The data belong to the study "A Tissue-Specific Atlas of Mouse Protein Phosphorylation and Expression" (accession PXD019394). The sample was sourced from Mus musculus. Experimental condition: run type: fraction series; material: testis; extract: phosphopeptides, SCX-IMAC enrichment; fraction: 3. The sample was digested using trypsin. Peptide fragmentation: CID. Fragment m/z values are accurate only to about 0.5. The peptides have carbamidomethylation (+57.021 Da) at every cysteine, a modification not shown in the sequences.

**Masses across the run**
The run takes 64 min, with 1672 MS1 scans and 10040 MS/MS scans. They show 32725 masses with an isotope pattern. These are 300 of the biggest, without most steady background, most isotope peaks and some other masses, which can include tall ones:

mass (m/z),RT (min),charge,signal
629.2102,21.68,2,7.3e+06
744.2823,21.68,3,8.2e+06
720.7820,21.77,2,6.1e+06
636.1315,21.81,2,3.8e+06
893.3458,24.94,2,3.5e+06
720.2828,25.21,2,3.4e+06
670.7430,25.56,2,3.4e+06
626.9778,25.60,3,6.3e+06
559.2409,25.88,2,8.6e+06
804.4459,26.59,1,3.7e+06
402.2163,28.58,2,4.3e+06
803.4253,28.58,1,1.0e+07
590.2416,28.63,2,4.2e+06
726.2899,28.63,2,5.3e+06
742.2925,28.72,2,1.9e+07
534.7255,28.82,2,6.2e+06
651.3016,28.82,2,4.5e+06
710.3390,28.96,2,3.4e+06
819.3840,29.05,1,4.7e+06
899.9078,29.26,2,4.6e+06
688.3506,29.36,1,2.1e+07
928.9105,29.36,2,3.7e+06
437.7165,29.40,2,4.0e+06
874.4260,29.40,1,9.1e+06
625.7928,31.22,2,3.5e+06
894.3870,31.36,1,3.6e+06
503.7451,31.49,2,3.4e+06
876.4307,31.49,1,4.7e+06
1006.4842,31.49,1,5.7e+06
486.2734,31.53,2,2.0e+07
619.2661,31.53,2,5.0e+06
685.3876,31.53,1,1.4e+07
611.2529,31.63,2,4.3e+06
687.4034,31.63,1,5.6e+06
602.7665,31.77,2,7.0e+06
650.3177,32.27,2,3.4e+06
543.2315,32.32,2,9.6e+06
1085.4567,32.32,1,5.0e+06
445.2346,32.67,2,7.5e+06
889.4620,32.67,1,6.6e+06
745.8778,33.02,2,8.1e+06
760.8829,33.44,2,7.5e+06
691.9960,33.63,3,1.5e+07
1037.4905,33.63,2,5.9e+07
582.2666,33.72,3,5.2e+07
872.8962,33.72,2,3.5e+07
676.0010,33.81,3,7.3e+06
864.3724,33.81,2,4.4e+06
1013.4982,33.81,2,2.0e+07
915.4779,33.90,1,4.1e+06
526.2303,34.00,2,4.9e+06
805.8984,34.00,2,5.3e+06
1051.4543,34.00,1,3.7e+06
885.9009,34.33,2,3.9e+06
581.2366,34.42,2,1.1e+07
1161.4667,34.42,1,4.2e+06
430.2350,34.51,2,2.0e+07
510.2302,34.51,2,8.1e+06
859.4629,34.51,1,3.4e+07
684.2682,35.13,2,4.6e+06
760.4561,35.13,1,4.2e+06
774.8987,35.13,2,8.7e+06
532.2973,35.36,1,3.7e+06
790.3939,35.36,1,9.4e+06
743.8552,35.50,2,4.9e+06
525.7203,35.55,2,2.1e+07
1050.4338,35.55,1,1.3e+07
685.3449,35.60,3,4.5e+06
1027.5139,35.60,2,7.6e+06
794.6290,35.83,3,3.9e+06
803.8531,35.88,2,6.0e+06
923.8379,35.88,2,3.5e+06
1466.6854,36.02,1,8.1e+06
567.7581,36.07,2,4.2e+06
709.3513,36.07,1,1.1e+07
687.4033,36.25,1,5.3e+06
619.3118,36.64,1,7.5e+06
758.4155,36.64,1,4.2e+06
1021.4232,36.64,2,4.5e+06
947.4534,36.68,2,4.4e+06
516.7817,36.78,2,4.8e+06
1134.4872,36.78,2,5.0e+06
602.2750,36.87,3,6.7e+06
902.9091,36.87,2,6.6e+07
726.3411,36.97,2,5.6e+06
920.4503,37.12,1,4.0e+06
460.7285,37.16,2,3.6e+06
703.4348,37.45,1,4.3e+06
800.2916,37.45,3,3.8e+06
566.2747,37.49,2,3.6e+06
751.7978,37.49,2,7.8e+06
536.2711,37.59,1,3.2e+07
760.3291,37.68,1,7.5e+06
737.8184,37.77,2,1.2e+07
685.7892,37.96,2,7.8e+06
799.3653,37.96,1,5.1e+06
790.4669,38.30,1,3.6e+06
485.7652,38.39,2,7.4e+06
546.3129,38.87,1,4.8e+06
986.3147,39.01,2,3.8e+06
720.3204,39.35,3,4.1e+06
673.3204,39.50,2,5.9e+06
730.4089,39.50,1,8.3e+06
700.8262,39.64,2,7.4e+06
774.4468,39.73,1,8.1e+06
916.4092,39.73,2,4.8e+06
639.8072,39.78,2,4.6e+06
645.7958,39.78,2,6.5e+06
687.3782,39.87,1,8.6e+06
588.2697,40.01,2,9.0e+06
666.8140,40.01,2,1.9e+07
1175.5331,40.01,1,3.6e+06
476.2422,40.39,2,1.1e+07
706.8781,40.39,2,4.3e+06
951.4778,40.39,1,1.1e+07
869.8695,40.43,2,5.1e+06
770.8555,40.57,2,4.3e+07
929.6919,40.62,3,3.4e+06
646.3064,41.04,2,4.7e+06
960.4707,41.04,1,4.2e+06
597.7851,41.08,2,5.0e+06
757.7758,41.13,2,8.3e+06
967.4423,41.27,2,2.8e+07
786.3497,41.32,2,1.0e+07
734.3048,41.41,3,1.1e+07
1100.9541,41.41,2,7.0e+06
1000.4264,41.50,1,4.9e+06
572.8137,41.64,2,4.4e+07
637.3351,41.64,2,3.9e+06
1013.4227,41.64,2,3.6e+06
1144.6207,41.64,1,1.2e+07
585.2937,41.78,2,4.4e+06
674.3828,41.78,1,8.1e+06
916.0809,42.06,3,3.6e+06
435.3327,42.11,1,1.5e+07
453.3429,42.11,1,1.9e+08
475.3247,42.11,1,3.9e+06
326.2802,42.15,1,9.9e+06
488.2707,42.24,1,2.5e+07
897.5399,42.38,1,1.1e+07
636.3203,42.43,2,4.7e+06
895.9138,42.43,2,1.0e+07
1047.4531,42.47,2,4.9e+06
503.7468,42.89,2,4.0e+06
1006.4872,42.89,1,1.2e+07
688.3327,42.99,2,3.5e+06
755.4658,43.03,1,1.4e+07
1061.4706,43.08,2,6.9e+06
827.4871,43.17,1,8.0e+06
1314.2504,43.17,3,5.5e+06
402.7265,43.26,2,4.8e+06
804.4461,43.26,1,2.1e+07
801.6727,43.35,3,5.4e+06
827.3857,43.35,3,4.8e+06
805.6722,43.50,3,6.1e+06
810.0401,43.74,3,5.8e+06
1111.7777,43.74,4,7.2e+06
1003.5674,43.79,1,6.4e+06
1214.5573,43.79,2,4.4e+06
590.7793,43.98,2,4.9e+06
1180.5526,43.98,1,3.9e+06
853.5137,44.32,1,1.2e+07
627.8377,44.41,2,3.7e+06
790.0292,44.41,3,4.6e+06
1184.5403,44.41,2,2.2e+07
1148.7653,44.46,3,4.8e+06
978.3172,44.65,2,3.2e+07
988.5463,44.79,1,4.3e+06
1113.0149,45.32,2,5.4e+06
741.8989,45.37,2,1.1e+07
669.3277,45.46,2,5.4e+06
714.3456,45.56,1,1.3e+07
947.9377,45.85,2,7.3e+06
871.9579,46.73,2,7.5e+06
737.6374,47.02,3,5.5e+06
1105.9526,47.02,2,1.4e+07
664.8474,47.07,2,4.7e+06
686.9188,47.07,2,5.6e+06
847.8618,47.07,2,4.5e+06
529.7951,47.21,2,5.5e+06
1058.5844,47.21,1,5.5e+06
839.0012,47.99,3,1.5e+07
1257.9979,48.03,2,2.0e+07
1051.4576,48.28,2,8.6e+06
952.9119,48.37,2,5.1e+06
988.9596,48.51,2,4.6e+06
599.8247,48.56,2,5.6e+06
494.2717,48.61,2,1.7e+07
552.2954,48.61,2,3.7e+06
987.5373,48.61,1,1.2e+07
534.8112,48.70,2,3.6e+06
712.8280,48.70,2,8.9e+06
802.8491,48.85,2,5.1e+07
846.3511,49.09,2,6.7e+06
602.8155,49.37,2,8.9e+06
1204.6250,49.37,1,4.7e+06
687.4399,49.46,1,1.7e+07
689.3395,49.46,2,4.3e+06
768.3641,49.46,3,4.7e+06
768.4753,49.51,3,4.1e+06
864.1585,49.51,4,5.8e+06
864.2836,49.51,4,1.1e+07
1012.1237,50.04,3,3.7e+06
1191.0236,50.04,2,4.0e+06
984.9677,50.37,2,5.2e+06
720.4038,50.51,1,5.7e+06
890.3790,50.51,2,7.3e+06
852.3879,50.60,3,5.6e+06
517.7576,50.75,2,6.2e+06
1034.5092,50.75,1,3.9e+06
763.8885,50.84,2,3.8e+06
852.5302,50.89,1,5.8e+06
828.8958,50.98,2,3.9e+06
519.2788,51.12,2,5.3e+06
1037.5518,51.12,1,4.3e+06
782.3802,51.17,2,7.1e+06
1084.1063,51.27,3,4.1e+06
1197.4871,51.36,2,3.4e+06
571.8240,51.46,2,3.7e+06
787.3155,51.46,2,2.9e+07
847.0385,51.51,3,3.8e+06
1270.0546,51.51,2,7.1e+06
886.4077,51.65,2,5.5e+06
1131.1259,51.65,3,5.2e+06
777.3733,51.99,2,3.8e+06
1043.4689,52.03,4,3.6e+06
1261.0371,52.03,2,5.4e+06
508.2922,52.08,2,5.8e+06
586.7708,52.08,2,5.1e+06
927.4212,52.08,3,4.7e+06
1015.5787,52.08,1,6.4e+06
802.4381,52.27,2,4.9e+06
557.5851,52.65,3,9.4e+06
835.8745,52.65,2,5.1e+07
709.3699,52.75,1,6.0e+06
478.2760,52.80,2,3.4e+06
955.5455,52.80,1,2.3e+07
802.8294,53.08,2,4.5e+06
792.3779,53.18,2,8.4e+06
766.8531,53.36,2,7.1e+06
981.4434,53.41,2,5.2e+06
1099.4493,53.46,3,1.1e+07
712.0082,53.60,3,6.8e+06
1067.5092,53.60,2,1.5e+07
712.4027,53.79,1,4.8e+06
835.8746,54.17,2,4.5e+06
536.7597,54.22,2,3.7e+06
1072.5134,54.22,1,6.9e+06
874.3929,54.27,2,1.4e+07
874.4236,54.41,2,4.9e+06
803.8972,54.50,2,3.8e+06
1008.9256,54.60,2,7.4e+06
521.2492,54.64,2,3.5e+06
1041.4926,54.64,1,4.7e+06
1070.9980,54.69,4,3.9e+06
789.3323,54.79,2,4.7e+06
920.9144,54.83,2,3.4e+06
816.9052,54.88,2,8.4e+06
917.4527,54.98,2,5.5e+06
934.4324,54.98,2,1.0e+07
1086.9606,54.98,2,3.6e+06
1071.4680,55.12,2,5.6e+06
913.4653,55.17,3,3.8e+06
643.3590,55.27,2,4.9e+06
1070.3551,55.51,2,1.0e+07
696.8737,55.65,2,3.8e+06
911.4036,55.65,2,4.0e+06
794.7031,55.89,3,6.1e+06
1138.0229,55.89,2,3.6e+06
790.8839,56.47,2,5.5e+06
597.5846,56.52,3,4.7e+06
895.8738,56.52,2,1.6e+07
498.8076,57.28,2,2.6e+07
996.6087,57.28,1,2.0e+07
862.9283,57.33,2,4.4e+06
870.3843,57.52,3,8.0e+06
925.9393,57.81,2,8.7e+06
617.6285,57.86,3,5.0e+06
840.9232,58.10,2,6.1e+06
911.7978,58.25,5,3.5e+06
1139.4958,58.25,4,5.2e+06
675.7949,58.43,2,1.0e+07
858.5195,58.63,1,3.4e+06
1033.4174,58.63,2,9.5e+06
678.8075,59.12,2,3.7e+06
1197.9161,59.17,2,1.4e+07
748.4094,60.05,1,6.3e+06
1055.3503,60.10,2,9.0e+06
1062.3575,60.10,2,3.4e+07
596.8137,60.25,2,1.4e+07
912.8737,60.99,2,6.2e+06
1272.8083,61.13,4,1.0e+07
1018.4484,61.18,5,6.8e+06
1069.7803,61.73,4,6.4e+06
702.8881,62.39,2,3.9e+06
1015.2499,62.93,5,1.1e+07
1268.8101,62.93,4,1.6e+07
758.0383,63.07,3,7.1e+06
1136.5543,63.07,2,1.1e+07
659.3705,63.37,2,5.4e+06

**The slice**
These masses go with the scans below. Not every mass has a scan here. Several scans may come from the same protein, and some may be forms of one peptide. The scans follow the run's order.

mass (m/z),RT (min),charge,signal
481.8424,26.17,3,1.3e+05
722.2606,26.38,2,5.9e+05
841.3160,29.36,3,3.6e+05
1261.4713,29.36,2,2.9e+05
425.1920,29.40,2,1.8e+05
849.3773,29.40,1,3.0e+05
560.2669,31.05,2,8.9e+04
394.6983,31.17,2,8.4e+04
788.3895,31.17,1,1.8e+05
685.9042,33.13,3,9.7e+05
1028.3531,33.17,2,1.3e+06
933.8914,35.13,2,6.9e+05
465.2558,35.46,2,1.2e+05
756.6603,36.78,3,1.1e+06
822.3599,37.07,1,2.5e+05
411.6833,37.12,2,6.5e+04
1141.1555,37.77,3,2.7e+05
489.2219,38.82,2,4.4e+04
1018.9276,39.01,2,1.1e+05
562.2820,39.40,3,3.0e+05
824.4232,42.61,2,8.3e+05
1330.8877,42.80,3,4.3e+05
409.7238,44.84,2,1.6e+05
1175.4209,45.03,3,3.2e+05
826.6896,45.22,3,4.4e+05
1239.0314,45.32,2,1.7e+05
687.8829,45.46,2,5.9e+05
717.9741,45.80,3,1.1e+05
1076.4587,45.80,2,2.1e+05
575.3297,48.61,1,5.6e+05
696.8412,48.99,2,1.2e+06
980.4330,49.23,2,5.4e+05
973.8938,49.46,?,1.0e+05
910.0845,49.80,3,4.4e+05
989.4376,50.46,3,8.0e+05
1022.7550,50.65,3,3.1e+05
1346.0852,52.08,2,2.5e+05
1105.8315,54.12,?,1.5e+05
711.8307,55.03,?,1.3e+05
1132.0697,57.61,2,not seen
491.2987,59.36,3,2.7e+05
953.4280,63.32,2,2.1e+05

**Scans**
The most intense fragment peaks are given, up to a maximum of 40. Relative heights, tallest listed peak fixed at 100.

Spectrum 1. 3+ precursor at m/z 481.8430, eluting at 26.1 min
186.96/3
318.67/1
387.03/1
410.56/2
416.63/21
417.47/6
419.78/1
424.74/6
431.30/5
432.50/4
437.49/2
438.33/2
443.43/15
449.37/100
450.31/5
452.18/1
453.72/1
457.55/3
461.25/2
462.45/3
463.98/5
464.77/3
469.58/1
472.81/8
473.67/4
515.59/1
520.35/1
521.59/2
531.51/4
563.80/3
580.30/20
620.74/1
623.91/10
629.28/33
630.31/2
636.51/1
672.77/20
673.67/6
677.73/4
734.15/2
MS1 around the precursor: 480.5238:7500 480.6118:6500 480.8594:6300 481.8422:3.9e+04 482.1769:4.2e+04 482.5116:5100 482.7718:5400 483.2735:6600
Identified fragments: 431.30 -> y7-H3PO4 2+; 449.37 -> precursor-H3PO4 3+; 563.80 -> y8 2+; 580.30 -> y9-H3PO4 2+; 623.91 -> y10-H3PO4 2+; 629.28 -> y9 2+; 672.77 -> y10 2+
ID: VSMS[+79.9663]PKS[+79.9663]PQS[+79.9663]R (highly likely)
Protein: Structural maintenance of chromosomes protein 1B (Smc1b, Q920F6)

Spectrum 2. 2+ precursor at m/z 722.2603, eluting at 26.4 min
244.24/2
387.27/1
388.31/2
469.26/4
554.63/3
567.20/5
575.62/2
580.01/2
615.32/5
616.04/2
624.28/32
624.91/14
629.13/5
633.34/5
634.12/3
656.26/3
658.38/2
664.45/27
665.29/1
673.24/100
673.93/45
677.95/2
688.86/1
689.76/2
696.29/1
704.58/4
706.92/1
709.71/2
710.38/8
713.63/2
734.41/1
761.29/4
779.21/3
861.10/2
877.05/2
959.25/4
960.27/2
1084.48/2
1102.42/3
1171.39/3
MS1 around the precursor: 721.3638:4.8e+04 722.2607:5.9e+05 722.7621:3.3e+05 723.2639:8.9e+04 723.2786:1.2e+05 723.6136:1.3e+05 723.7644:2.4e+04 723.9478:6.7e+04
Identified fragments: 244.24 -> y2-H3PO4; 387.27 -> b4-H3PO4; 469.26 -> y4-H3PO4; 567.20 -> y4; 629.13 -> y9 2+; 673.24 -> precursor-H3PO4 2+; 710.38 -> b6; 779.21 -> b7-H3PO4; 959.25 -> y7; 960.27 -> y7 isotope; 1102.42 -> b9; 1171.39 -> b10-H3PO4
ID: VSMS[+79.9663]PKS[+79.9663]PQS[+79.9663]R (highly likely)
Protein: Structural maintenance of chromosomes protein 1B (Smc1b, Q920F6)

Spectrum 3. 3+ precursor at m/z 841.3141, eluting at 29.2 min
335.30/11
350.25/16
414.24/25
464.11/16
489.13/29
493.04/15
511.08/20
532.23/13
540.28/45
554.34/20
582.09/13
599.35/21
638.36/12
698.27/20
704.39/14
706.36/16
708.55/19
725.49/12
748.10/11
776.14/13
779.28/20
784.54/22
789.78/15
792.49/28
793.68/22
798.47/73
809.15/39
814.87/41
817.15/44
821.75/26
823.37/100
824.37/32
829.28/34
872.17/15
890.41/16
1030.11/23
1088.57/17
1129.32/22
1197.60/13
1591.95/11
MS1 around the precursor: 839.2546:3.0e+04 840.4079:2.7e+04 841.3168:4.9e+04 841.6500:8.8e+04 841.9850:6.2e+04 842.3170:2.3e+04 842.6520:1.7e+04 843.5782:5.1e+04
Identified fragments: 335.30 -> y2; 464.11 -> y3; 532.23 -> b5-H2O; 704.39 -> y5-H2O; 779.28 -> y6; 789.78 -> y14-H2O 2+; 798.47 -> y14 2+; 809.15 -> precursor-H3PO4 3+; 823.37 -> b17-H3PO4 2+; 829.28 -> b16 2+; 872.17 -> b17 2+; 1030.11 -> b20 2+; 1129.32 -> y21 2+
ID: S[+79.9663]PTPSTTSSPCASEADSGEEECR (about even); else SPTPSTTSS[+79.9663]PCASEADSGEEECR (less likely); else SPT[+79.9663]PSTTSSPCASEADSGEEECR (less likely)
Protein: Protein phosphatase Slingshot homolog 2 (Ssh2, Q5SW75), if the peptide is right

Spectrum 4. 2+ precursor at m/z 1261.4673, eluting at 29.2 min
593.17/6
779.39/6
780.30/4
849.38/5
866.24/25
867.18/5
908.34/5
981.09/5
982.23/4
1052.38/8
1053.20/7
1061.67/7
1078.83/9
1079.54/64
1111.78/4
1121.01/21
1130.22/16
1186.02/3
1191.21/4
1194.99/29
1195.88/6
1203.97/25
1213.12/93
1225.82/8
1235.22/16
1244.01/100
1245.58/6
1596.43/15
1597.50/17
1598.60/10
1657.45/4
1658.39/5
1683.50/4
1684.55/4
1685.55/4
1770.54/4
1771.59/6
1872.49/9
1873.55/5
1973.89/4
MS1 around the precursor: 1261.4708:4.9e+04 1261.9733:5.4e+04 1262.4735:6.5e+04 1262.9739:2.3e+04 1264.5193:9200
Identified fragments: 593.17 -> y4; 779.39 -> y6; 780.30 -> y6 isotope; 849.38 -> y7-NH3; 866.24 -> y7; 867.18 -> y7 isotope; 908.34 -> b9-H2O; 1052.38 -> y9; 1053.20 -> y9 isotope; 1078.83 -> y20 2+; 1596.43 -> y14; 1597.50 -> y14 isotope; 1683.50 -> y15; 1684.55 -> y15 isotope; 1770.54 -> y16
ID: S[+79.9663]PTPSTTSSPCASEADSGEEECR (more likely than not); else SPT[+79.9663]PSTTSSPCASEADSGEEECR (less likely)
Protein: Protein phosphatase Slingshot homolog 2 (Ssh2, Q5SW75)

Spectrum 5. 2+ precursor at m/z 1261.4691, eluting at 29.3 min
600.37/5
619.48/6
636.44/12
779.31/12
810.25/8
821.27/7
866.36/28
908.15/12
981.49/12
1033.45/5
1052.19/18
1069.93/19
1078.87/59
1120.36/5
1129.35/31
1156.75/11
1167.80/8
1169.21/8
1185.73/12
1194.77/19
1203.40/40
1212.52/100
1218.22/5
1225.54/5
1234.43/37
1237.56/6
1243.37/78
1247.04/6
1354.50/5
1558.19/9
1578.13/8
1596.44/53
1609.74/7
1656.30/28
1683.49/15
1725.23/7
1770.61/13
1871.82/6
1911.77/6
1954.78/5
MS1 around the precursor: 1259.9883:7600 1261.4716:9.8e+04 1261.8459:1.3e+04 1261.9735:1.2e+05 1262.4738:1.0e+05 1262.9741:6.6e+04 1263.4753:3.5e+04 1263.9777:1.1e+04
Identified fragments: 779.31 -> y6; 821.27 -> b8-H2O; 866.36 -> y7; 908.15 -> b9-H2O; 981.49 -> y8; 1052.19 -> y9; 1069.93 -> y20-H2O 2+; 1078.87 -> y20 2+; 1120.36 -> y21-H2O 2+; 1129.35 -> y21 2+; 1212.52 -> precursor-H3PO4 2+; 1243.37 -> b13-H3PO4; 1596.44 -> y14; 1656.30 -> b16; 1683.49 -> y15; 1770.61 -> y16; 1871.82 -> y17; 1911.77 -> b19-H2O; 1954.78 -> y18-H2O
ID: S[+79.9663]PTPSTTSSPCASEADSGEEECR (about even); else SPT[+79.9663]PSTTSSPCASEADSGEEECR (about even)
Protein: Protein phosphatase Slingshot homolog 2 (Ssh2, Q5SW75)

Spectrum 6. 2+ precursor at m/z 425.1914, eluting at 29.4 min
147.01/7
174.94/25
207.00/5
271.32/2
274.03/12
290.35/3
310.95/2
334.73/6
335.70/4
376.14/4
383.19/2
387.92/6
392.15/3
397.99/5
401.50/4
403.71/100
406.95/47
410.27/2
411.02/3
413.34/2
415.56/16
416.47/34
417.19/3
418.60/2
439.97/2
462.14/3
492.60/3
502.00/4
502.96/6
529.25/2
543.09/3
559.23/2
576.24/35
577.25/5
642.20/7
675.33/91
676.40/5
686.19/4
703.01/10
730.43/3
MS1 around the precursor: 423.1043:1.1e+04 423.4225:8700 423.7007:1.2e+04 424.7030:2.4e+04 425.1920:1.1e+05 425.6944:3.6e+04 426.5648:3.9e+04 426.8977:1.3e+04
Identified fragments: 174.94 -> b1; 274.03 -> b2; 387.92 -> b3; 416.47 -> precursor-H2O 2+; 462.14 -> y4; 502.96 -> b4; 559.23 -> y5-NH3; 576.24 -> y5; 577.25 -> y5 isotope; 675.33 -> y6; 676.40 -> y6 isotope; 686.19 -> b6-NH3; 703.01 -> b6
ID: [+43.0058]-MVNDAEK (highly likely)
Protein: Endoplasmic reticulum chaperone BiP (Hspa5, P20029)

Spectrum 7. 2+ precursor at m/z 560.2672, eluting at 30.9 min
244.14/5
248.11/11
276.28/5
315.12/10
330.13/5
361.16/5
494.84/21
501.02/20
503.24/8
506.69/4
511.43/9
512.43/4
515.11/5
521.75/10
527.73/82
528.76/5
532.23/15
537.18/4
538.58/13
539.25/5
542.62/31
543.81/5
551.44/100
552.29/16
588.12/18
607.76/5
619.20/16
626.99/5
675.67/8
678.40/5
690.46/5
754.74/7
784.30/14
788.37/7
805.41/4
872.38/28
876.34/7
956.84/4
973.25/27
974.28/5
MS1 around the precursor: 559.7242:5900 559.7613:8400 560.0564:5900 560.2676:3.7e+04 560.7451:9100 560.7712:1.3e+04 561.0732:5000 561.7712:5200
Identified fragments: 244.14 -> b2; 248.11 -> y2; 315.12 -> b3; 361.16 -> y3; 501.02 -> b5; 503.24 -> y10 2+; 515.11 -> y5-NH3; 532.23 -> y5; 551.44 -> precursor-H2O 2+; 588.12 -> b6; 619.20 -> y6; 690.46 -> y7; 788.37 -> y8-NH3; 805.41 -> y8; 872.38 -> b9; 876.34 -> y9; 973.25 -> b10; 974.28 -> b10 isotope
ID: [+43.0058]-AEADASGNLTK (highly likely)
Protein: A-kinase anchor protein 12 (Akap12, Q9WTQ5)

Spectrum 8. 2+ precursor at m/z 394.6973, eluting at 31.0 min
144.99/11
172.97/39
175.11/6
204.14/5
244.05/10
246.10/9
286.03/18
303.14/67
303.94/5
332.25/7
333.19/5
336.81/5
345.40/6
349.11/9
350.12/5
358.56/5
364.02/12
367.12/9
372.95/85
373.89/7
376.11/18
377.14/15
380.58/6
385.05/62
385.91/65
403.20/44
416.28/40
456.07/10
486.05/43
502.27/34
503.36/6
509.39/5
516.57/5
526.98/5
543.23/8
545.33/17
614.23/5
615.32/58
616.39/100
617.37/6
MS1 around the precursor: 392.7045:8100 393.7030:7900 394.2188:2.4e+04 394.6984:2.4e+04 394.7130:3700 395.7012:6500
Identified fragments: 144.99 -> a1; 172.97 -> b1; 175.11 -> y1; 244.05 -> b2; 246.10 -> y2; 286.03 -> y3-NH3; 303.14 -> y3; 372.95 -> b3; 373.89 -> b3 isotope; 385.91 -> precursor-H2O 2+; 416.28 -> y4; 486.05 -> b4; 543.23 -> b5; 545.33 -> y5; 614.23 -> b6; 616.39 -> y6; 617.37 -> y6 isotope
ID: [+43.0058]-EAELGAR (highly likely)
Protein: Polyadenylate-binding protein 1 (Pabpc1, P29341) (or a close relative)

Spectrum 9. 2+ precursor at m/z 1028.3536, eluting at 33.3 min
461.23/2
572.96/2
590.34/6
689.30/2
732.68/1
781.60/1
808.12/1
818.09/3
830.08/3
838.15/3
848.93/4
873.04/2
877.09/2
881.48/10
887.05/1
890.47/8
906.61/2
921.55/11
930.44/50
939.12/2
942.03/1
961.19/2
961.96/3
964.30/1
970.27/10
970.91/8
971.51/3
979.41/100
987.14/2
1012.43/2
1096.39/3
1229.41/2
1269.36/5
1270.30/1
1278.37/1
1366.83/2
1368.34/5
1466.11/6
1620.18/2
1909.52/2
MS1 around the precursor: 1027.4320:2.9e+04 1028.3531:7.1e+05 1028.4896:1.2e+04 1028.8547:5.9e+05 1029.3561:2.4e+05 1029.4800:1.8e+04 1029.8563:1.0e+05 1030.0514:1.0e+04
Identified fragments: 461.23 -> y4; 590.34 -> y5; 689.30 -> y6; 830.08 -> y14-H3PO4 2+; 979.41 -> precursor-H3PO4 2+; 1096.39 -> y9-H2O; 1269.36 -> b11-H3PO4; 1270.30 -> b11-H3PO4 isotope; 1368.34 -> b12-H3PO4; 1909.52 -> b16
ID: GQLHGS[+79.9663]S[+79.9663]DES[+79.9663]EVENEAK (highly likely)
Protein: U3 small nucleolar RNA-associated protein 18 homolog (Utp18, Q5SSI6)

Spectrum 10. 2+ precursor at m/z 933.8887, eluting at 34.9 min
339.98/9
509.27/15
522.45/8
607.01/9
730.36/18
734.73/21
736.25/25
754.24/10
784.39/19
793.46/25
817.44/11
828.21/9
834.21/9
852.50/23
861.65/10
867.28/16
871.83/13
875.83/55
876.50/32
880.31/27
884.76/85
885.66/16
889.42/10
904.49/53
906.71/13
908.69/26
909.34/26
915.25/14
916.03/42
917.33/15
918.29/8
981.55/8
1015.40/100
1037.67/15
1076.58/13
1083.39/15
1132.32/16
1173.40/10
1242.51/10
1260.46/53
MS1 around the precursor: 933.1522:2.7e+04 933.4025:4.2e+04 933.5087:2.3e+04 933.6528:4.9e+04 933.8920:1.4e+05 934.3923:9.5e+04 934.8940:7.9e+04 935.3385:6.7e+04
Identified fragments: 509.27 -> b5-H3PO4; 607.01 -> b5; 730.36 -> y6; 754.24 -> b8-H3PO4; 793.46 -> y15 2+; 817.44 -> y7; 834.21 -> b8-H2O; 852.50 -> b8; 884.76 -> precursor-H3PO4 2+; 1015.40 -> y9; 1173.40 -> y11; 1242.51 -> y12-H2O; 1260.46 -> y12
ID: S[+79.9663]NPDISGTPTSPDDEVR (highly likely)
Protein: Dedicator of cytokinesis protein 7 (Dock7, Q8R1A4)

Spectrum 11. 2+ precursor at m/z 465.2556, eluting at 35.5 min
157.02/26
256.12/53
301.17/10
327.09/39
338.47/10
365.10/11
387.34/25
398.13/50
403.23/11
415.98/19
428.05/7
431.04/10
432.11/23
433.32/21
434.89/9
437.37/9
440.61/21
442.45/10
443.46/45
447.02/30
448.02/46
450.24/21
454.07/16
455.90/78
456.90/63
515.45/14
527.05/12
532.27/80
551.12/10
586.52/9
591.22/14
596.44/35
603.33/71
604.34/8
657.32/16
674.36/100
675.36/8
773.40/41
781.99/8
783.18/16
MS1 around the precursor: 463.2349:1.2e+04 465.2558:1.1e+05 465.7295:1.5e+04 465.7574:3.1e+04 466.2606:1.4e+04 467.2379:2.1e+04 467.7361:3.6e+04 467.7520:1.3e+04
Identified fragments: 157.02 -> b1; 256.12 -> b2; 327.09 -> b3; 387.34 -> y7 2+; 398.13 -> b4; 403.23 -> y3; 455.90 -> precursor-H2O 2+; 527.05 -> b5; 532.27 -> y4; 603.33 -> y5; 604.34 -> y5 isotope; 657.32 -> y6-NH3; 674.36 -> y6; 675.36 -> y6 isotope; 773.40 -> y7; 783.18 -> b7
ID: [+43.0058]-LVAAEQQK (highly likely)
Protein: Mitochondrial import inner membrane translocase subunit Tim8 B (Timm8b, P62077)

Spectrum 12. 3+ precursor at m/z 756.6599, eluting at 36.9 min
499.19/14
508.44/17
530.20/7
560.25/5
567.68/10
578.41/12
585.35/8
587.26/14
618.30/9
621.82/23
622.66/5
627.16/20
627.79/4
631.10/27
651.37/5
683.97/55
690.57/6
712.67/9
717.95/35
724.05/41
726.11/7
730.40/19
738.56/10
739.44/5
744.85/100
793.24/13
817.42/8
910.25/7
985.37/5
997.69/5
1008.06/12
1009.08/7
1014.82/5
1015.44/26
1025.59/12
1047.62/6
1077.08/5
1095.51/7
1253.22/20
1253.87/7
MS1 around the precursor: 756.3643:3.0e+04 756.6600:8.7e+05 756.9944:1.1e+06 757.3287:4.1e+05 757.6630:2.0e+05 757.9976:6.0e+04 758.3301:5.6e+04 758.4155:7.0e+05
Identified fragments: 499.19 -> b10-H3PO4 2+; 508.44 -> y9 2+; 567.68 -> b11-H2O 2+; 578.41 -> b12-H3PO4 2+ or y11-H2O 2+; 585.35 -> b6-H3PO4; 587.26 -> y11 2+; 618.30 -> b12-H2O 2+; 621.82 -> y12-H2O 2+; 627.16 -> b12 2+ or b13-H3PO4 2+; 631.10 -> y12 2+; 724.05 -> precursor-H3PO4 3+; 730.40 -> y6; 744.85 -> y14 2+; 793.24 -> y15 2+; 817.42 -> y7; 985.37 -> y19-H3PO4 2+; 1015.44 -> y9; 1025.59 -> y19-H2O 2+; 1047.62 -> b20 2+; 1095.51 -> b10
ID: SLSNS[+79.9663]NPDISGTPTSPDDEVR (less likely); else SLS[+79.9663]NSNPDISGTPTSPDDEVR (less likely); else S[+79.9663]LSNSNPDISGTPTSPDDEVR (less likely)
Protein: Dedicator of cytokinesis protein 7 (Dock7, Q8R1A4)

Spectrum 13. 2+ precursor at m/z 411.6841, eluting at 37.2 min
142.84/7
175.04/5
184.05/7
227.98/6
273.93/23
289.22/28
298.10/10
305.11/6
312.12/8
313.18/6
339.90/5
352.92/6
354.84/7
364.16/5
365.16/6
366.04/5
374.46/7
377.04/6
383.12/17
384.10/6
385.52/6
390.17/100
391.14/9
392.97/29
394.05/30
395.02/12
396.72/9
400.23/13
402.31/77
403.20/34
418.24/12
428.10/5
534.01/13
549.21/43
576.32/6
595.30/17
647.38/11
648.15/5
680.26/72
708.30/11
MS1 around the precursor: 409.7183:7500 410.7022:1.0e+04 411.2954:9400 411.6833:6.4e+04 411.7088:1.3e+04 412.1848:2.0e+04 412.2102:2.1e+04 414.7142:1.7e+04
Identified fragments: 175.04 -> y1; 273.93 -> b2; 289.22 -> y3; 377.04 -> a3; 400.23 -> y4-H2O; 402.31 -> precursor-H2O 2+; 418.24 -> y4; 534.01 -> b4; 549.21 -> y5; 680.26 -> y6
ID: [+43.0058]-VMMEGGR (highly likely)
Protein: Polyadenylate-binding protein 1 (Pabpc1, P29341)

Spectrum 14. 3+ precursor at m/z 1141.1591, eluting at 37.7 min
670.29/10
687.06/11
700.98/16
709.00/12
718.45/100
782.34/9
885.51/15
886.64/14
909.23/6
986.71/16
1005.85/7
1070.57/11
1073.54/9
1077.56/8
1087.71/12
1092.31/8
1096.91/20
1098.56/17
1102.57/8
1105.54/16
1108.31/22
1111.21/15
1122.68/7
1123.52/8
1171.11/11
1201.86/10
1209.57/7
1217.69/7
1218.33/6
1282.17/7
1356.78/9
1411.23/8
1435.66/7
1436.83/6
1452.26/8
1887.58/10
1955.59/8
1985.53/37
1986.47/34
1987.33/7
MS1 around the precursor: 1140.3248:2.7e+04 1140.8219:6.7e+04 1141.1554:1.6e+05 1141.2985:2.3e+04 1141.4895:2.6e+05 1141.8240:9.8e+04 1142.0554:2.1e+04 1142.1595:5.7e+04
Identified fragments: 670.29 -> y7-NH3 or y14 2+; 687.06 -> y7; 718.45 -> y15 2+; 782.34 -> y16 2+; 885.51 -> y9; 986.71 -> y10; 1005.85 -> y21 2+; 1073.54 -> y11; 1096.91 -> y23-H2O 2+ or y23-NH3 2+; 1105.54 -> y23 2+; 1108.31 -> precursor-H3PO4 3+; 1171.11 -> y24 2+; 1218.33 -> b23 2+; 1435.66 -> y15; 1436.83 -> y15 isotope; 1985.53 -> b18; 1986.47 -> b18 isotope
ID: ENNAS[+79.9663]NPCLMAENSSSAQPPPASTPTPAASEGR isolated at M+1 (more likely than not)
Protein: Doublesex- and mab-3-related transcription factor 1 (Dmrt1, Q9QZ59), if the peptide is right

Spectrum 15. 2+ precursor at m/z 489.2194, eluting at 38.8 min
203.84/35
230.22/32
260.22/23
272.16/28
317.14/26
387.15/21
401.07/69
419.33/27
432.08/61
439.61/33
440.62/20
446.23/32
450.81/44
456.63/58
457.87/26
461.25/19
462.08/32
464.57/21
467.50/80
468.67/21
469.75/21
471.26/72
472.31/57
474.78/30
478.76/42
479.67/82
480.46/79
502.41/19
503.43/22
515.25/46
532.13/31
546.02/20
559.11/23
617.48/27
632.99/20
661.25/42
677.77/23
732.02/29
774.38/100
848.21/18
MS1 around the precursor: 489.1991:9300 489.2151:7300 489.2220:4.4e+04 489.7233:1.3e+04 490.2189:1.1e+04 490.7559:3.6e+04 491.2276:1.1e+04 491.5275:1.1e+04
Identified fragments: 272.16 -> y2-NH3; 317.14 -> b4; 387.15 -> y3-NH3; 446.23 -> b5; 532.13 -> y4; 661.25 -> y5; 732.02 -> y6
ID: GTSAEQDNR (less likely); else [+43.0058]-ACAEAWAR (less likely)

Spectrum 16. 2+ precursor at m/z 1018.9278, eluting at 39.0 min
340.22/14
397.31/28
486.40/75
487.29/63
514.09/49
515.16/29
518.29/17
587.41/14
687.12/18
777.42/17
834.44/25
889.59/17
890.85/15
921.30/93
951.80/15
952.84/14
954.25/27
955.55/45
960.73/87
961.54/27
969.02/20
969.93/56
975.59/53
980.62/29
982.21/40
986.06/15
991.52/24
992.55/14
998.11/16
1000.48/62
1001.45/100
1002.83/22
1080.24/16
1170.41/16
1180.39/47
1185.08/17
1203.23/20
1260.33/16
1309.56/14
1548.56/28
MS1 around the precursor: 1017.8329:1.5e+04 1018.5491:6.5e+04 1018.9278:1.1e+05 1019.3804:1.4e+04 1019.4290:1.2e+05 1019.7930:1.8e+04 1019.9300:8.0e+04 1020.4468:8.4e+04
Identified fragments: 518.29 -> y4; 777.42 -> y6; 834.44 -> y7; 889.59 -> y16 2+; 890.85 -> y17-H3PO4 2+; 921.30 -> y8; 969.93 -> precursor-H3PO4 2+; 975.59 -> y18 2+; 1180.39 -> y11; 1203.23 -> b12; 1260.33 -> b13; 1309.56 -> y12
ID: SATLS[+79.9663]STESTASGMQDEVR (about even); else SATLSS[+79.9663]TESTASGMQDEVR (less likely); else SATLSST[+79.9663]ESTASGMQDEVR (less likely); else S[+79.9663]ATLSSTESTASGMQDEVR (less likely)
Protein: A-kinase anchor protein 12 (Akap12, Q9WTQ5)

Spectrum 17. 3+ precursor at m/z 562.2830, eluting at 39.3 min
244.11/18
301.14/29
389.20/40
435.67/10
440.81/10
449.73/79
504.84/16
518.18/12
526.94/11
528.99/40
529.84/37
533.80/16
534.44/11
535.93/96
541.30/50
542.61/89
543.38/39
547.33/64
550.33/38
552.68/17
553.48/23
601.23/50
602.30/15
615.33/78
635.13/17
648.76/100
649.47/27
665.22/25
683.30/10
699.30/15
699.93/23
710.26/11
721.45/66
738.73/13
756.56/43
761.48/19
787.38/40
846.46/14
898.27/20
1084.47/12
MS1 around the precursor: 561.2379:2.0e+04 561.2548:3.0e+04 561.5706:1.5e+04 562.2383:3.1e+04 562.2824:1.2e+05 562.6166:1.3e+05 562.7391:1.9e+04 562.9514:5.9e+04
Identified fragments: 244.11 -> y2; 301.14 -> y5 2+; 389.20 -> b4; 440.81 -> b9-H2O 2+; 449.73 -> b9 2+; 526.94 -> y10-H2O 2+; 533.80 -> b11-H2O 2+; 535.93 -> y10 2+; 542.61 -> b11 2+; 601.23 -> y5; 602.30 -> y5 isotope; 615.33 -> b6; 648.76 -> y12 2+; 665.22 -> b13 2+; 721.45 -> b14 2+; 787.38 -> y7; 898.27 -> b9; 1084.47 -> b11
ID: PGPHPEPGEGEPFIPK (highly likely)
Protein: Sodium/hydrogen exchanger 1 (Slc9a1, Q61165)

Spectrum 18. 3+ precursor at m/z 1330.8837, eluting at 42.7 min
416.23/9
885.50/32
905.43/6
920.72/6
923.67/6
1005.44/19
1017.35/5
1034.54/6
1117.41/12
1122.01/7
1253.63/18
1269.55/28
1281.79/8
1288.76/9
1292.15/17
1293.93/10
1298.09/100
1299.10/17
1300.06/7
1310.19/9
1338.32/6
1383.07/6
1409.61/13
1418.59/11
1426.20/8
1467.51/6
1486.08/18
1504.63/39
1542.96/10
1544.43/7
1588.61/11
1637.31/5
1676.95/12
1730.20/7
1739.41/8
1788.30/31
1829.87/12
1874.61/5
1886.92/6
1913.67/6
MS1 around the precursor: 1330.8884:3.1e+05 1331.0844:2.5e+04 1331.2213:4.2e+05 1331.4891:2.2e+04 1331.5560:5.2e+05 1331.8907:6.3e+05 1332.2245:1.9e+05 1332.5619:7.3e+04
Identified fragments: 416.23 -> y4; 885.50 -> y9; 920.72 -> y21 2+; 1017.35 -> y23 2+; 1117.41 -> y25 2+; 1269.55 -> y39-H2O 3+ or y39-NH3 3+; 1288.76 -> b24 2+; 1298.09 -> precursor-H3PO4 3+; 1383.07 -> b28-H3PO4 2+; 1418.59 -> b29-H3PO4 2+; 1467.51 -> b29 2+; 1486.08 -> y31 2+; 1504.63 -> b31-H3PO4 2+; 1542.96 -> y32 2+; 1588.61 -> b33-H3PO4 2+; 1739.41 -> b36-H3PO4 2+; 1788.30 -> b36 2+; 1913.67 -> b39-H2O 2+
ID: S[+79.9663]PEQPAESDT[+79.9663]PSELELSGHGPAAEASGAAGDPADADPATK (less likely); else S[+79.9663]PEQPAESDTPS[+79.9663]ELELSGHGPAAEASGAAGDPADADPATK (less likely); else S[+79.9663]PEQPAESDTPSELELS[+79.9663]GHGPAAEASGAAGDPADADPATK (less likely); else S[+79.9663]PEQPAES[+79.9663]DTPSELELSGHGPAAEASGAAGDPADADPATK (less likely)
Protein: A-kinase anchor protein 12 (Akap12, Q9WTQ5), if the peptide is right

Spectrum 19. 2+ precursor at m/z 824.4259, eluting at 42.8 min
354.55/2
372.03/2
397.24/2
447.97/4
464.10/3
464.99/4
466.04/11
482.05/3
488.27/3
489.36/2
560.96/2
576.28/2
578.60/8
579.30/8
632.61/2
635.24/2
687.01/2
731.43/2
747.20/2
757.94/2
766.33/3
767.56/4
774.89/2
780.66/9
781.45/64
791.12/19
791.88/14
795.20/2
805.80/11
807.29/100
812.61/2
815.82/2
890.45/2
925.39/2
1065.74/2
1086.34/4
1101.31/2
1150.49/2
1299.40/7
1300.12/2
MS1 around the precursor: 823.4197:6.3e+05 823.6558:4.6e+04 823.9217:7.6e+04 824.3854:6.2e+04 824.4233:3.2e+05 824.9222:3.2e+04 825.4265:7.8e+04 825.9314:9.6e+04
Identified fragments: 447.97 -> y4; 731.43 -> y7; 812.61 -> y8-H2O; 890.45 -> b9-H3PO4
ID: TLVHTVS[+79.9663]VAVIDGTR (about even); else TLVHT[+79.9663]VSVAVIDGTR (less likely); else T[+79.9663]LVHTVSVAVIDGTR (less likely)
Protein: A-kinase anchor protein 12 (Akap12, Q9WTQ5)

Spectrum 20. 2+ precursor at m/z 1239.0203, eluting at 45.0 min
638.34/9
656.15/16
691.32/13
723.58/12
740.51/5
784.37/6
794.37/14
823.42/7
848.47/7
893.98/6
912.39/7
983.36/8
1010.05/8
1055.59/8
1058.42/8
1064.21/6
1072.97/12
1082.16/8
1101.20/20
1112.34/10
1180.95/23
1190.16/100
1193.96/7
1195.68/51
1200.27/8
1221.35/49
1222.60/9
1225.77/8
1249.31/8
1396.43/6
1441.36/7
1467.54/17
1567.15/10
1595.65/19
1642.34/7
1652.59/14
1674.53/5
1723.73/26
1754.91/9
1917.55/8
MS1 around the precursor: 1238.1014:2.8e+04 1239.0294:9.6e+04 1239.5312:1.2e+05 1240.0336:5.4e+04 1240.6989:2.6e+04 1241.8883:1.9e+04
Identified fragments: 656.15 -> b9-H3PO4; 723.58 -> y7; 784.37 -> b11-H3PO4; 794.37 -> y8; 912.39 -> b13-H3PO4; 983.36 -> b14-H3PO4; 1010.05 -> y26-H2O 2+ or b13; 1055.59 -> y11; 1082.16 -> y28-H2O 2+; 1112.34 -> y12; 1190.16 -> precursor-H3PO4 2+; 1195.68 -> b16; 1225.77 -> y13; 1396.43 -> y16; 1467.54 -> y17; 1595.65 -> y19; 1652.59 -> y20; 1723.73 -> y21; 1754.91 -> b23; 1917.55 -> b26-H3PO4
ID: S[+79.9663]EGSGGGAAAGGAAGGGLGGGFASSSMGVR (about even); else SEGS[+79.9663]GGGAAAGGAAGGGLGGGFASSSMGVR (less likely)
Protein: BMP-2-inducible protein kinase (Bmp2k, Q91Z96)

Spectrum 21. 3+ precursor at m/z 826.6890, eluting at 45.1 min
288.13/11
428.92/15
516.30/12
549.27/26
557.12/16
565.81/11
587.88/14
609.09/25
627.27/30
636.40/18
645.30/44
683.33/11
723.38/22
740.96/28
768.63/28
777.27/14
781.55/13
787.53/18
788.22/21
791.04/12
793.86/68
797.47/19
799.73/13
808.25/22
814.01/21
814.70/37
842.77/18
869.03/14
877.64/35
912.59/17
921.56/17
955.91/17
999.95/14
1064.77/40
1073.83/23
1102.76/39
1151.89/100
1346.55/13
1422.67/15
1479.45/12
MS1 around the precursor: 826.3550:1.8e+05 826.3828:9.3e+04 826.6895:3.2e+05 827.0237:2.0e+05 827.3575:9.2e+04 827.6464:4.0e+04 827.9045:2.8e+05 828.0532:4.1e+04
Identified fragments: 549.27 -> y5; 557.12 -> y12 2+; 636.40 -> y6; 683.33 -> b8 or b18 2+; 723.38 -> y7; 793.86 -> precursor-H3PO4 3+; 842.77 -> b22 2+; 869.03 -> b23-H2O 2+; 877.64 -> b23 2+; 912.59 -> b24-H2O 2+ or b13-H3PO4; 921.56 -> b24 2+; 955.91 -> b25-H2O 2+; 1064.77 -> b27-H2O 2+; 1073.83 -> b27 2+; 1102.76 -> b28 2+; 1151.89 -> b29 2+; 1422.67 -> b19; 1479.45 -> b20
ID: S[+79.9663]EGSGGGAAAGGAAGGGLGGGFASSSMGVR isolated at M+1 (about even); else SEGS[+79.9663]GGGAAAGGAAGGGLGGGFASSSMGVR isolated at M+1 (less likely)
Protein: BMP-2-inducible protein kinase (Bmp2k, Q91Z96)

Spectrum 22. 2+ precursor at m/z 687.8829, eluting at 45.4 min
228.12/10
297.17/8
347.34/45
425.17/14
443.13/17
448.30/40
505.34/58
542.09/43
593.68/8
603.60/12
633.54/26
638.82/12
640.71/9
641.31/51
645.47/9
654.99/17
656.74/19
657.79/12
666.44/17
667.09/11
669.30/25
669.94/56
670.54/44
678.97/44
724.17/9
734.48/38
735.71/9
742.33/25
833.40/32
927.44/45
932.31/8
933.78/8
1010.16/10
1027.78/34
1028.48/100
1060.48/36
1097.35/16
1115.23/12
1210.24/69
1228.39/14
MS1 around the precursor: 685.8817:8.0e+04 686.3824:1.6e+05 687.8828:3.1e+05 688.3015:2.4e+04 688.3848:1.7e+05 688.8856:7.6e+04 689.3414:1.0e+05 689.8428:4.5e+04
Identified fragments: 297.17 -> b3-H2O; 347.34 -> y3; 425.17 -> b4-H2O; 443.13 -> b4; 448.30 -> y4; 505.34 -> y5; 542.09 -> b5; 633.54 -> y6; 641.31 -> b6; 678.97 -> precursor-H2O 2+; 734.48 -> y7; 742.33 -> b7; 833.40 -> y8; 927.44 -> b9; 932.31 -> y9; 1028.48 -> b10; 1060.48 -> y10; 1228.39 -> b12
ID: [+43.0058]-GTIQVVTQGTSLK (highly likely)
Protein: D-3-phosphoglycerate dehydrogenase (Phgdh, Q61753)

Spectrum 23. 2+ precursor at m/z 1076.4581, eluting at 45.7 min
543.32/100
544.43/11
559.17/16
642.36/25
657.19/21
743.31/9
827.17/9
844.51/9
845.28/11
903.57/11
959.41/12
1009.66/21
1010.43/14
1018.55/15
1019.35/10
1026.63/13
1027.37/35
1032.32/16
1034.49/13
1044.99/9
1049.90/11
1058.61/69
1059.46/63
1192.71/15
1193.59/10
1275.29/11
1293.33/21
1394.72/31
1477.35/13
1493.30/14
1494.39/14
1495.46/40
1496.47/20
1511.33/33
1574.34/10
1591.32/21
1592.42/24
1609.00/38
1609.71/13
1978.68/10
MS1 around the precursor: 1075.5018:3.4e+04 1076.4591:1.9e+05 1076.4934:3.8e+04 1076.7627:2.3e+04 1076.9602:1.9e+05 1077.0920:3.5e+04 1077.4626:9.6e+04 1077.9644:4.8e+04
Identified fragments: 543.32 -> y5; 544.43 -> y5 isotope; 559.17 -> b5-H3PO4; 642.36 -> y6; 657.19 -> b5; 903.57 -> y8; 1027.37 -> precursor-H3PO4 2+; 1032.32 -> y9; 1192.71 -> y10; 1193.59 -> y10 isotope; 1293.33 -> y11; 1394.72 -> y12; 1495.46 -> y13; 1496.47 -> y13 isotope; 1592.42 -> b13-NH3; 1609.00 -> y14; 1609.71 -> b13
ID: S[+79.9663]FDNLTTTCENM[+15.9949]VPLASR (highly likely)
Protein: Phosphatidylinositol-3,5-bisphosphate 3-phosphatase MTMR3 (Mtmr3, Q8K296)

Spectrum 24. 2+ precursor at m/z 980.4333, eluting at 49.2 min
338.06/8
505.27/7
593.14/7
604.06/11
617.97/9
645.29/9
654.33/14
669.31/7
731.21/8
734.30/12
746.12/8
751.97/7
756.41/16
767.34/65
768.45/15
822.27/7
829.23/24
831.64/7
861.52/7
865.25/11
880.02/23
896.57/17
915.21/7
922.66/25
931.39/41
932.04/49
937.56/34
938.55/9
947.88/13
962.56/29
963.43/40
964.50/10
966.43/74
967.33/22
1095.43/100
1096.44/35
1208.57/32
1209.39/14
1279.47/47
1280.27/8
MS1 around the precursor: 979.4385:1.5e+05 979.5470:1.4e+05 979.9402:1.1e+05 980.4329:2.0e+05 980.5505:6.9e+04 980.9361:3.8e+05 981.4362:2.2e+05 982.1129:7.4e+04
Identified fragments: 338.06 -> y2; 654.33 -> b7-H3PO4; 669.31 -> y5; 734.30 -> b7-H2O; 756.41 -> y6; 767.34 -> b8-H3PO4; 768.45 -> b8-H3PO4 isotope; 829.23 -> y14 2+; 865.25 -> b8; 896.57 -> b9-H3PO4; 931.39 -> precursor-H3PO4 2+; 966.43 -> y8; 967.33 -> y8 isotope; 1095.43 -> y9; 1096.44 -> y9 isotope; 1208.57 -> y10; 1209.39 -> y10 isotope; 1279.47 -> y11; 1280.27 -> y11 isotope
ID: STDS[+79.9663]PIAIEPLSESDYR (highly likely); else ST[+79.9663]DSPIAIEPLSESDYR (less likely)
Protein: Zinc finger protein 280B (Zfp280b, Q505F4)

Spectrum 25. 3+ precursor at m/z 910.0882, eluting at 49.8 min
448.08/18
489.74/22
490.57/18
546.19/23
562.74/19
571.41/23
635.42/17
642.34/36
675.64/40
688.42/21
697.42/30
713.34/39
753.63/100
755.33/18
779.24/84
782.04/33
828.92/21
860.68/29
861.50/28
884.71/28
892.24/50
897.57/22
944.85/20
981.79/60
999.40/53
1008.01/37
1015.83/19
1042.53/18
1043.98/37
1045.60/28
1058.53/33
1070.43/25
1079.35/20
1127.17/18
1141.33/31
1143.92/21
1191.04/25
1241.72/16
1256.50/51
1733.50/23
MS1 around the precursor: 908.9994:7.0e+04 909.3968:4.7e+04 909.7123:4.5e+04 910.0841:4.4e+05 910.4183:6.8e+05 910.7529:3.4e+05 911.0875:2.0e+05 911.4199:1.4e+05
Identified fragments: 546.19 -> y10 2+; 571.41 -> y5; 642.34 -> y6; 688.42 -> y13 2+; 713.34 -> y7; 860.68 -> y8; 981.79 -> y18 2+; 999.40 -> b18-H2O 2+; 1043.98 -> b19 2+; 1070.43 -> b20-H2O 2+
ID: ILDPDPDPPS[+79.9663]PESPTETFAAPAEVR (more likely than not); else ILDPDPDPPSPES[+79.9663]PTETFAAPAEVR (less likely)
Protein: Spindlin interactor and repressor of chromatin-binding protein (Spindoc, Q05AH6)

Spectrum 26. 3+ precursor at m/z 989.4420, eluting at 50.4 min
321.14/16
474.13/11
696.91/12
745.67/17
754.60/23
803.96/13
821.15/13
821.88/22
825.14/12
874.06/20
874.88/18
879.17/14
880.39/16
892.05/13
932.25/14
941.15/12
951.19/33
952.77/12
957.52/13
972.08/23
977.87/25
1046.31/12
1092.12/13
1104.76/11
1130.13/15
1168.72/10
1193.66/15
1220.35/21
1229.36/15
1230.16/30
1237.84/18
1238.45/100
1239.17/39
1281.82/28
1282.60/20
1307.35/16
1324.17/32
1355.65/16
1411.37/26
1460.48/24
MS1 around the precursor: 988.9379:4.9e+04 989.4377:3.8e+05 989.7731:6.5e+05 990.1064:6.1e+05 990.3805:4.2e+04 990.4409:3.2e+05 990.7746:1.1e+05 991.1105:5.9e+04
Identified fragments: 321.14 -> y3; 474.13 -> b5-H2O; 754.60 -> y14 2+ or y15-H3PO4 2+; 803.96 -> y15 2+; 874.06 -> b18 2+; 879.17 -> y8; 932.25 -> y18 2+; 941.15 -> y19-H3PO4 2+; 1046.31 -> y9; 1092.12 -> y22-H3PO4 2+; 1220.35 -> y11; 1238.45 -> y24 2+; 1281.82 -> y25 2+; 1307.35 -> y12
ID: ASVFSPPSSQDSGLVSLSSSS[+79.9663]PMSNESSK (more likely than not); else ASVFSPPSSQDSGLVSLSSS[+79.9663]SPMSNESSK (less likely)
Protein: Doublesex- and mab-3-related transcription factor 1 (Dmrt1, Q9QZ59), if the peptide is right

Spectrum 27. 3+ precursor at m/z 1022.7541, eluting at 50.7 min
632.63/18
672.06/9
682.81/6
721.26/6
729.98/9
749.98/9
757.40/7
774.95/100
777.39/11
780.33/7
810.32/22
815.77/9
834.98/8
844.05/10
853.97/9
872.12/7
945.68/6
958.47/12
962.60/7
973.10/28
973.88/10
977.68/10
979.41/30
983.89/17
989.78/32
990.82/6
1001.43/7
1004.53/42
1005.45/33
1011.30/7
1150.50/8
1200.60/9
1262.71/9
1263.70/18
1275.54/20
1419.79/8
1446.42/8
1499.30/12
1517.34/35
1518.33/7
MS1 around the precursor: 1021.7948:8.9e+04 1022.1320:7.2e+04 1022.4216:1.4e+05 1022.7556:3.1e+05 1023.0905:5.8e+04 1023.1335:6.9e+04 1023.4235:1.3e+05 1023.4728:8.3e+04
Identified fragments: 632.63 -> y13 2+; 682.81 -> y14 2+; 774.95 -> y16 2+; 777.39 -> y8-NH3; 780.33 -> b6-H2O; 810.32 -> y17 2+; 853.97 -> y18 2+; 989.78 -> precursor-H3PO4 3+; 1263.70 -> y13; 1275.54 -> y24 2+; 1446.42 -> b11; 1517.34 -> b12; 1518.33 -> b12 isotope
ID: SNS[+79.9663]FS[+79.9663]DEREFSAPSTPTGTLEFAGGDAK isolated at M+1 (less likely); else S[+79.9663]NSFS[+79.9663]DEREFSAPSTPTGTLEFAGGDAK isolated at M+1 (less likely); else S[+79.9663]NSFSDEREFS[+79.9663]APSTPTGTLEFAGGDAK isolated at M+1 (less likely); else S[+79.9663]NS[+79.9663]FSDEREFSAPSTPTGTLEFAGGDAK isolated at M+1 (less likely)
Protein: AHNAK nucleoprotein (Ahnak, E9Q616), if the peptide is right

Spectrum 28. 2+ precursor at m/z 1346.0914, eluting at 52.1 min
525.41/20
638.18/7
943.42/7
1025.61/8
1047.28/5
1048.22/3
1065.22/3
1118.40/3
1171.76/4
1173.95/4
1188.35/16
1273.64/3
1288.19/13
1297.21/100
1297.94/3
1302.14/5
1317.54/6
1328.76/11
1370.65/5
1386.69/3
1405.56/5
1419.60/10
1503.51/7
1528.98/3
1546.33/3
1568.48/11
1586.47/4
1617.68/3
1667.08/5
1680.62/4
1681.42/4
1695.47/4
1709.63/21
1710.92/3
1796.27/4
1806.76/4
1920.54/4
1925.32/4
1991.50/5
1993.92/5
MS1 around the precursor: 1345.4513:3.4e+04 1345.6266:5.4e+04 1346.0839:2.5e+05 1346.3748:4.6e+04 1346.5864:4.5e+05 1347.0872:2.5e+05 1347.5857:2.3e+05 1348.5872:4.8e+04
Identified fragments: 525.41 -> y5; 638.18 -> y6; 1025.61 -> y9; 1047.28 -> b10-H3PO4; 1048.22 -> b10-H3PO4 isotope; 1118.40 -> y18 2+; 1188.35 -> y10; 1297.21 -> precursor-H3PO4 2+; 1317.54 -> y11; 1405.56 -> b13-H3PO4; 1503.51 -> b13; 1568.48 -> b14-H3PO4; 1709.63 -> y14; 1806.76 -> y15-H2O
ID: VAAVDDES[+79.9663]DYQTEYEEELPAIPK (more likely than not); else VAAVDDESDYQT[+79.9663]EYEEELPAIPK (less likely)
Protein: Patatin-like phospholipase domain-containing protein 7 (Pnpla7, A2AJ88)

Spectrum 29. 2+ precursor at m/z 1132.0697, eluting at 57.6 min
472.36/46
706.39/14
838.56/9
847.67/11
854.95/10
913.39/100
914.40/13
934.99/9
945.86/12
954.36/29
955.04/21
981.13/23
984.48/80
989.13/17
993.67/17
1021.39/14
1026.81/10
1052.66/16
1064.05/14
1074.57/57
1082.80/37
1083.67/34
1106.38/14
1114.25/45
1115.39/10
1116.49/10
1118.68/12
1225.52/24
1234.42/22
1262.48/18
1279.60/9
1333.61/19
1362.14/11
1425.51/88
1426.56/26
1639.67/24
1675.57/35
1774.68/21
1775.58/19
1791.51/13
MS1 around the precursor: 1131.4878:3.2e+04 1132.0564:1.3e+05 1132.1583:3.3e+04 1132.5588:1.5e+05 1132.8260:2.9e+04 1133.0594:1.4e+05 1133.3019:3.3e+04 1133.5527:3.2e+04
Identified fragments: 472.36 -> y4; 913.39 -> y8; 914.40 -> y8 isotope; 954.36 -> y18 2+; 984.48 -> y9; 989.13 -> y19-H3PO4 2+; 1021.39 -> b10-NH3; 1082.80 -> precursor-H3PO4 2+; 1225.52 -> y11; 1262.48 -> b12-NH3; 1279.60 -> b12; 1333.61 -> b13-NH3; 1425.51 -> y13; 1426.56 -> y13 isotope; 1639.67 -> y15; 1774.68 -> b17-NH3; 1775.58 -> b17-NH3 isotope; 1791.51 -> b17
ID: TSS[+79.9663]PGNTLSLLQAPCALPLDK (more likely than not); else T[+79.9663]SSPGNTLSLLQAPCALPLDK (less likely); else TS[+79.9663]SPGNTLSLLQAPCALPLDK (less likely)
Protein: Phosphatidylinositol-3,5-bisphosphate 3-phosphatase MTMR3 (Mtmr3, Q8K296)

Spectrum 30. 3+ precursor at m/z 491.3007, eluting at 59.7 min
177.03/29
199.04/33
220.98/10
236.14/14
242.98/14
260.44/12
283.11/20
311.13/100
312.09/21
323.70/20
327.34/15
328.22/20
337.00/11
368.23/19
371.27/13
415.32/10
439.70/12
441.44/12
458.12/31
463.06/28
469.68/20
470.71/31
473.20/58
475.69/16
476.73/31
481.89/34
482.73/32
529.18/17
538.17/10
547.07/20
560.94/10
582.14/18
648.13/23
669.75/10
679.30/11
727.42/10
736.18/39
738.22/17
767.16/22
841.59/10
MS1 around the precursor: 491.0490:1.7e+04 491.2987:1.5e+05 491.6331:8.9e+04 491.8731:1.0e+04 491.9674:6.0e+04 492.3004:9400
Identified fragments: none
ID: no confident match

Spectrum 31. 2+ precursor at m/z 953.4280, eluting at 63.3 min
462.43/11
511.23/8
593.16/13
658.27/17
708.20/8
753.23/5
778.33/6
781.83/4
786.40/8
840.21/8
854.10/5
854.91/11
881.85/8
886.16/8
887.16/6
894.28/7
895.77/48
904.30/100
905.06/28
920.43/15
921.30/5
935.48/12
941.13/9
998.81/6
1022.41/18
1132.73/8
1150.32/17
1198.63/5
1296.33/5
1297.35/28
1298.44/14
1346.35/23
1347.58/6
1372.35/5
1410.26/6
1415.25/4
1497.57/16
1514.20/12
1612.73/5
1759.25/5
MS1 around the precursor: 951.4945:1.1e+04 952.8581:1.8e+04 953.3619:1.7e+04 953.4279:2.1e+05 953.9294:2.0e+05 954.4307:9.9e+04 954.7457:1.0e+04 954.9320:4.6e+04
Identified fragments: 511.23 -> b5-H3PO4; 593.16 -> y5; 658.27 -> b6-H3PO4; 708.20 -> y6; 786.40 -> b7-H3PO4; 894.28 -> y7; 904.30 -> precursor-H3PO4 2+; 1022.41 -> y8; 1150.32 -> y9; 1296.33 -> b10-NH3; 1297.35 -> y10; 1298.44 -> y10 isotope; 1497.57 -> y12; 1612.73 -> b13-H2O
ID: S[+79.9663]LQSLFQQWDMSVEK (highly likely); else SLQS[+79.9663]LFQQWDMSVEK (less likely)
Protein: Predicted gene 1140 (Gm14692, A2BH01)

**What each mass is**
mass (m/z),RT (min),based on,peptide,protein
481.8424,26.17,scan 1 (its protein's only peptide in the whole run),VSMS[+79.9663]PKS[+79.9663]PQS[+79.9663]R,Smc1b (rests on one peptide)
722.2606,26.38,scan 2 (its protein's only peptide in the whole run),VSMS[+79.9663]PKS[+79.9663]PQS[+79.9663]R,Smc1b (rests on one peptide)
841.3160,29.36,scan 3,S[+79.9663]PTPSTTSSPCASEADSGEEECR (uncertain),"Ssh2, if the peptide is right"
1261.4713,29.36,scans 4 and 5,S[+79.9663]PTPSTTSSPCASEADSGEEECR (site uncertain),Ssh2
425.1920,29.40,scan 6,[+43.0058]-MVNDAEK,Hspa5
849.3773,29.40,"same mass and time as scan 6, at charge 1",[+43.0058]-MVNDAEK,Hspa5
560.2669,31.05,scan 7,[+43.0058]-AEADASGNLTK,Akap12
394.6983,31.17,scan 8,[+43.0058]-EAELGAR,Pabpc1 (or a close relative)
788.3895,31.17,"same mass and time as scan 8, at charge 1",[+43.0058]-EAELGAR,Pabpc1 (or a close relative)
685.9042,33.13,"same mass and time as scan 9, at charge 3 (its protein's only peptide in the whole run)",GQLHGS[+79.9663]S[+79.9663]DES[+79.9663]EVENEAK,Utp18 (rests on one peptide)
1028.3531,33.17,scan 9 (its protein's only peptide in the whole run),GQLHGS[+79.9663]S[+79.9663]DES[+79.9663]EVENEAK,Utp18 (rests on one peptide)
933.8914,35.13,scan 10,S[+79.9663]NPDISGTPTSPDDEVR,Dock7
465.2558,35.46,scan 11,[+43.0058]-LVAAEQQK,Timm8b
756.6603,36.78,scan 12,SLSNS[+79.9663]NPDISGTPTSPDDEVR (site uncertain),Dock7
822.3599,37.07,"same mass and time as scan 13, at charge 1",[+43.0058]-VMMEGGR,Pabpc1
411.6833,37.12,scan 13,[+43.0058]-VMMEGGR,Pabpc1
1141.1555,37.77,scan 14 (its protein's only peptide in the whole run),ENNAS[+79.9663]NPCLMAENSSSAQPPPASTPTPAASEGR isolated at M+1 (uncertain),"Dmrt1, if the peptide is right (rests on one peptide)"
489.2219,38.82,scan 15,GTSAEQDNR (only a guess),-
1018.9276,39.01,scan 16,SATLS[+79.9663]STESTASGMQDEVR (site uncertain),Akap12
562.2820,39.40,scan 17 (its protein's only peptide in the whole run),PGPHPEPGEGEPFIPK,Slc9a1 (rests on one peptide)
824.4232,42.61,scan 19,TLVHTVS[+79.9663]VAVIDGTR (site uncertain),Akap12
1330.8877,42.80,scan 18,S[+79.9663]PEQPAESDT[+79.9663]PSELELSGHGPAAEASGAAGDPADADPATK (only a guess),"Akap12, if the peptide is right"
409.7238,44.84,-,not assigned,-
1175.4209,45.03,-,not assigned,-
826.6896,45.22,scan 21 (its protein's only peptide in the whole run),S[+79.9663]EGSGGGAAAGGAAGGGLGGGFASSSMGVR isolated at M+1 (site uncertain),Bmp2k (rests on one peptide)
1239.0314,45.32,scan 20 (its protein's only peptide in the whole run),S[+79.9663]EGSGGGAAAGGAAGGGLGGGFASSSMGVR (site uncertain),Bmp2k (rests on one peptide)
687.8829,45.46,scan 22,[+43.0058]-GTIQVVTQGTSLK,Phgdh
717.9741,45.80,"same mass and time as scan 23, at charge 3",S[+79.9663]FDNLTTTCENM[+15.9949]VPLASR,Mtmr3
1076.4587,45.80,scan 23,S[+79.9663]FDNLTTTCENM[+15.9949]VPLASR,Mtmr3
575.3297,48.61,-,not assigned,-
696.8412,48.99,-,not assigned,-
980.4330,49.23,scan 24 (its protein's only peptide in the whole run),STDS[+79.9663]PIAIEPLSESDYR (site uncertain),Zfp280b (rests on one peptide)
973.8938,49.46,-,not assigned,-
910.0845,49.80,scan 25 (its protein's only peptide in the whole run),ILDPDPDPPS[+79.9663]PESPTETFAAPAEVR (site uncertain),Spindoc (rests on one peptide)
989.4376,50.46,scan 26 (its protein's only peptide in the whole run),ASVFSPPSSQDSGLVSLSSSS[+79.9663]PMSNESSK (uncertain),"Dmrt1, if the peptide is right (rests on one peptide)"
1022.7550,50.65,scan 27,SNS[+79.9663]FS[+79.9663]DEREFSAPSTPTGTLEFAGGDAK isolated at M+1 (only a guess),"Ahnak, if the peptide is right"
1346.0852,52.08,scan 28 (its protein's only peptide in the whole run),VAAVDDES[+79.9663]DYQTEYEEELPAIPK (site uncertain),Pnpla7 (rests on one peptide)
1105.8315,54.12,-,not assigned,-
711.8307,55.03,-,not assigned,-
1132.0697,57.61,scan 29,TSS[+79.9663]PGNTLSLLQAPCALPLDK (site uncertain),Mtmr3
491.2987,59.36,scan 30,not assigned,-
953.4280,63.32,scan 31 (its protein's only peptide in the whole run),S[+79.9663]LQSLFQQWDMSVEK (site uncertain),Predicted gene 1140 (A2BH01) (rests on one peptide)

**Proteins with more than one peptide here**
- Scans 7, 16 and 19: 3 peptides of A-kinase anchor protein 12 (Akap12, Q9WTQ5). These scans cover residues 626-644, 867-881 and 1633-1643 of its 1684 residues. Scan 18 may belong here too.
- Scans 8 and 13: 2 peptides of Polyadenylate-binding protein 1 (Pabpc1, P29341). These scans cover residues 180-186 and 325-331 of its 636 residues. 1 of the peptides could also come from a close relative.
- Scans 10 and 12: 2 peptides of Dedicator of cytokinesis protein 7 (Dock7, Q8R1A4). These scans cover residues 896-916 of its 2130 residues.
- Scans 23 and 29: 2 peptides of Phosphatidylinositol-3,5-bisphosphate 3-phosphatase MTMR3 (Mtmr3, Q8K296). These scans cover residues 613-630 and 899-919 of its 1196 residues.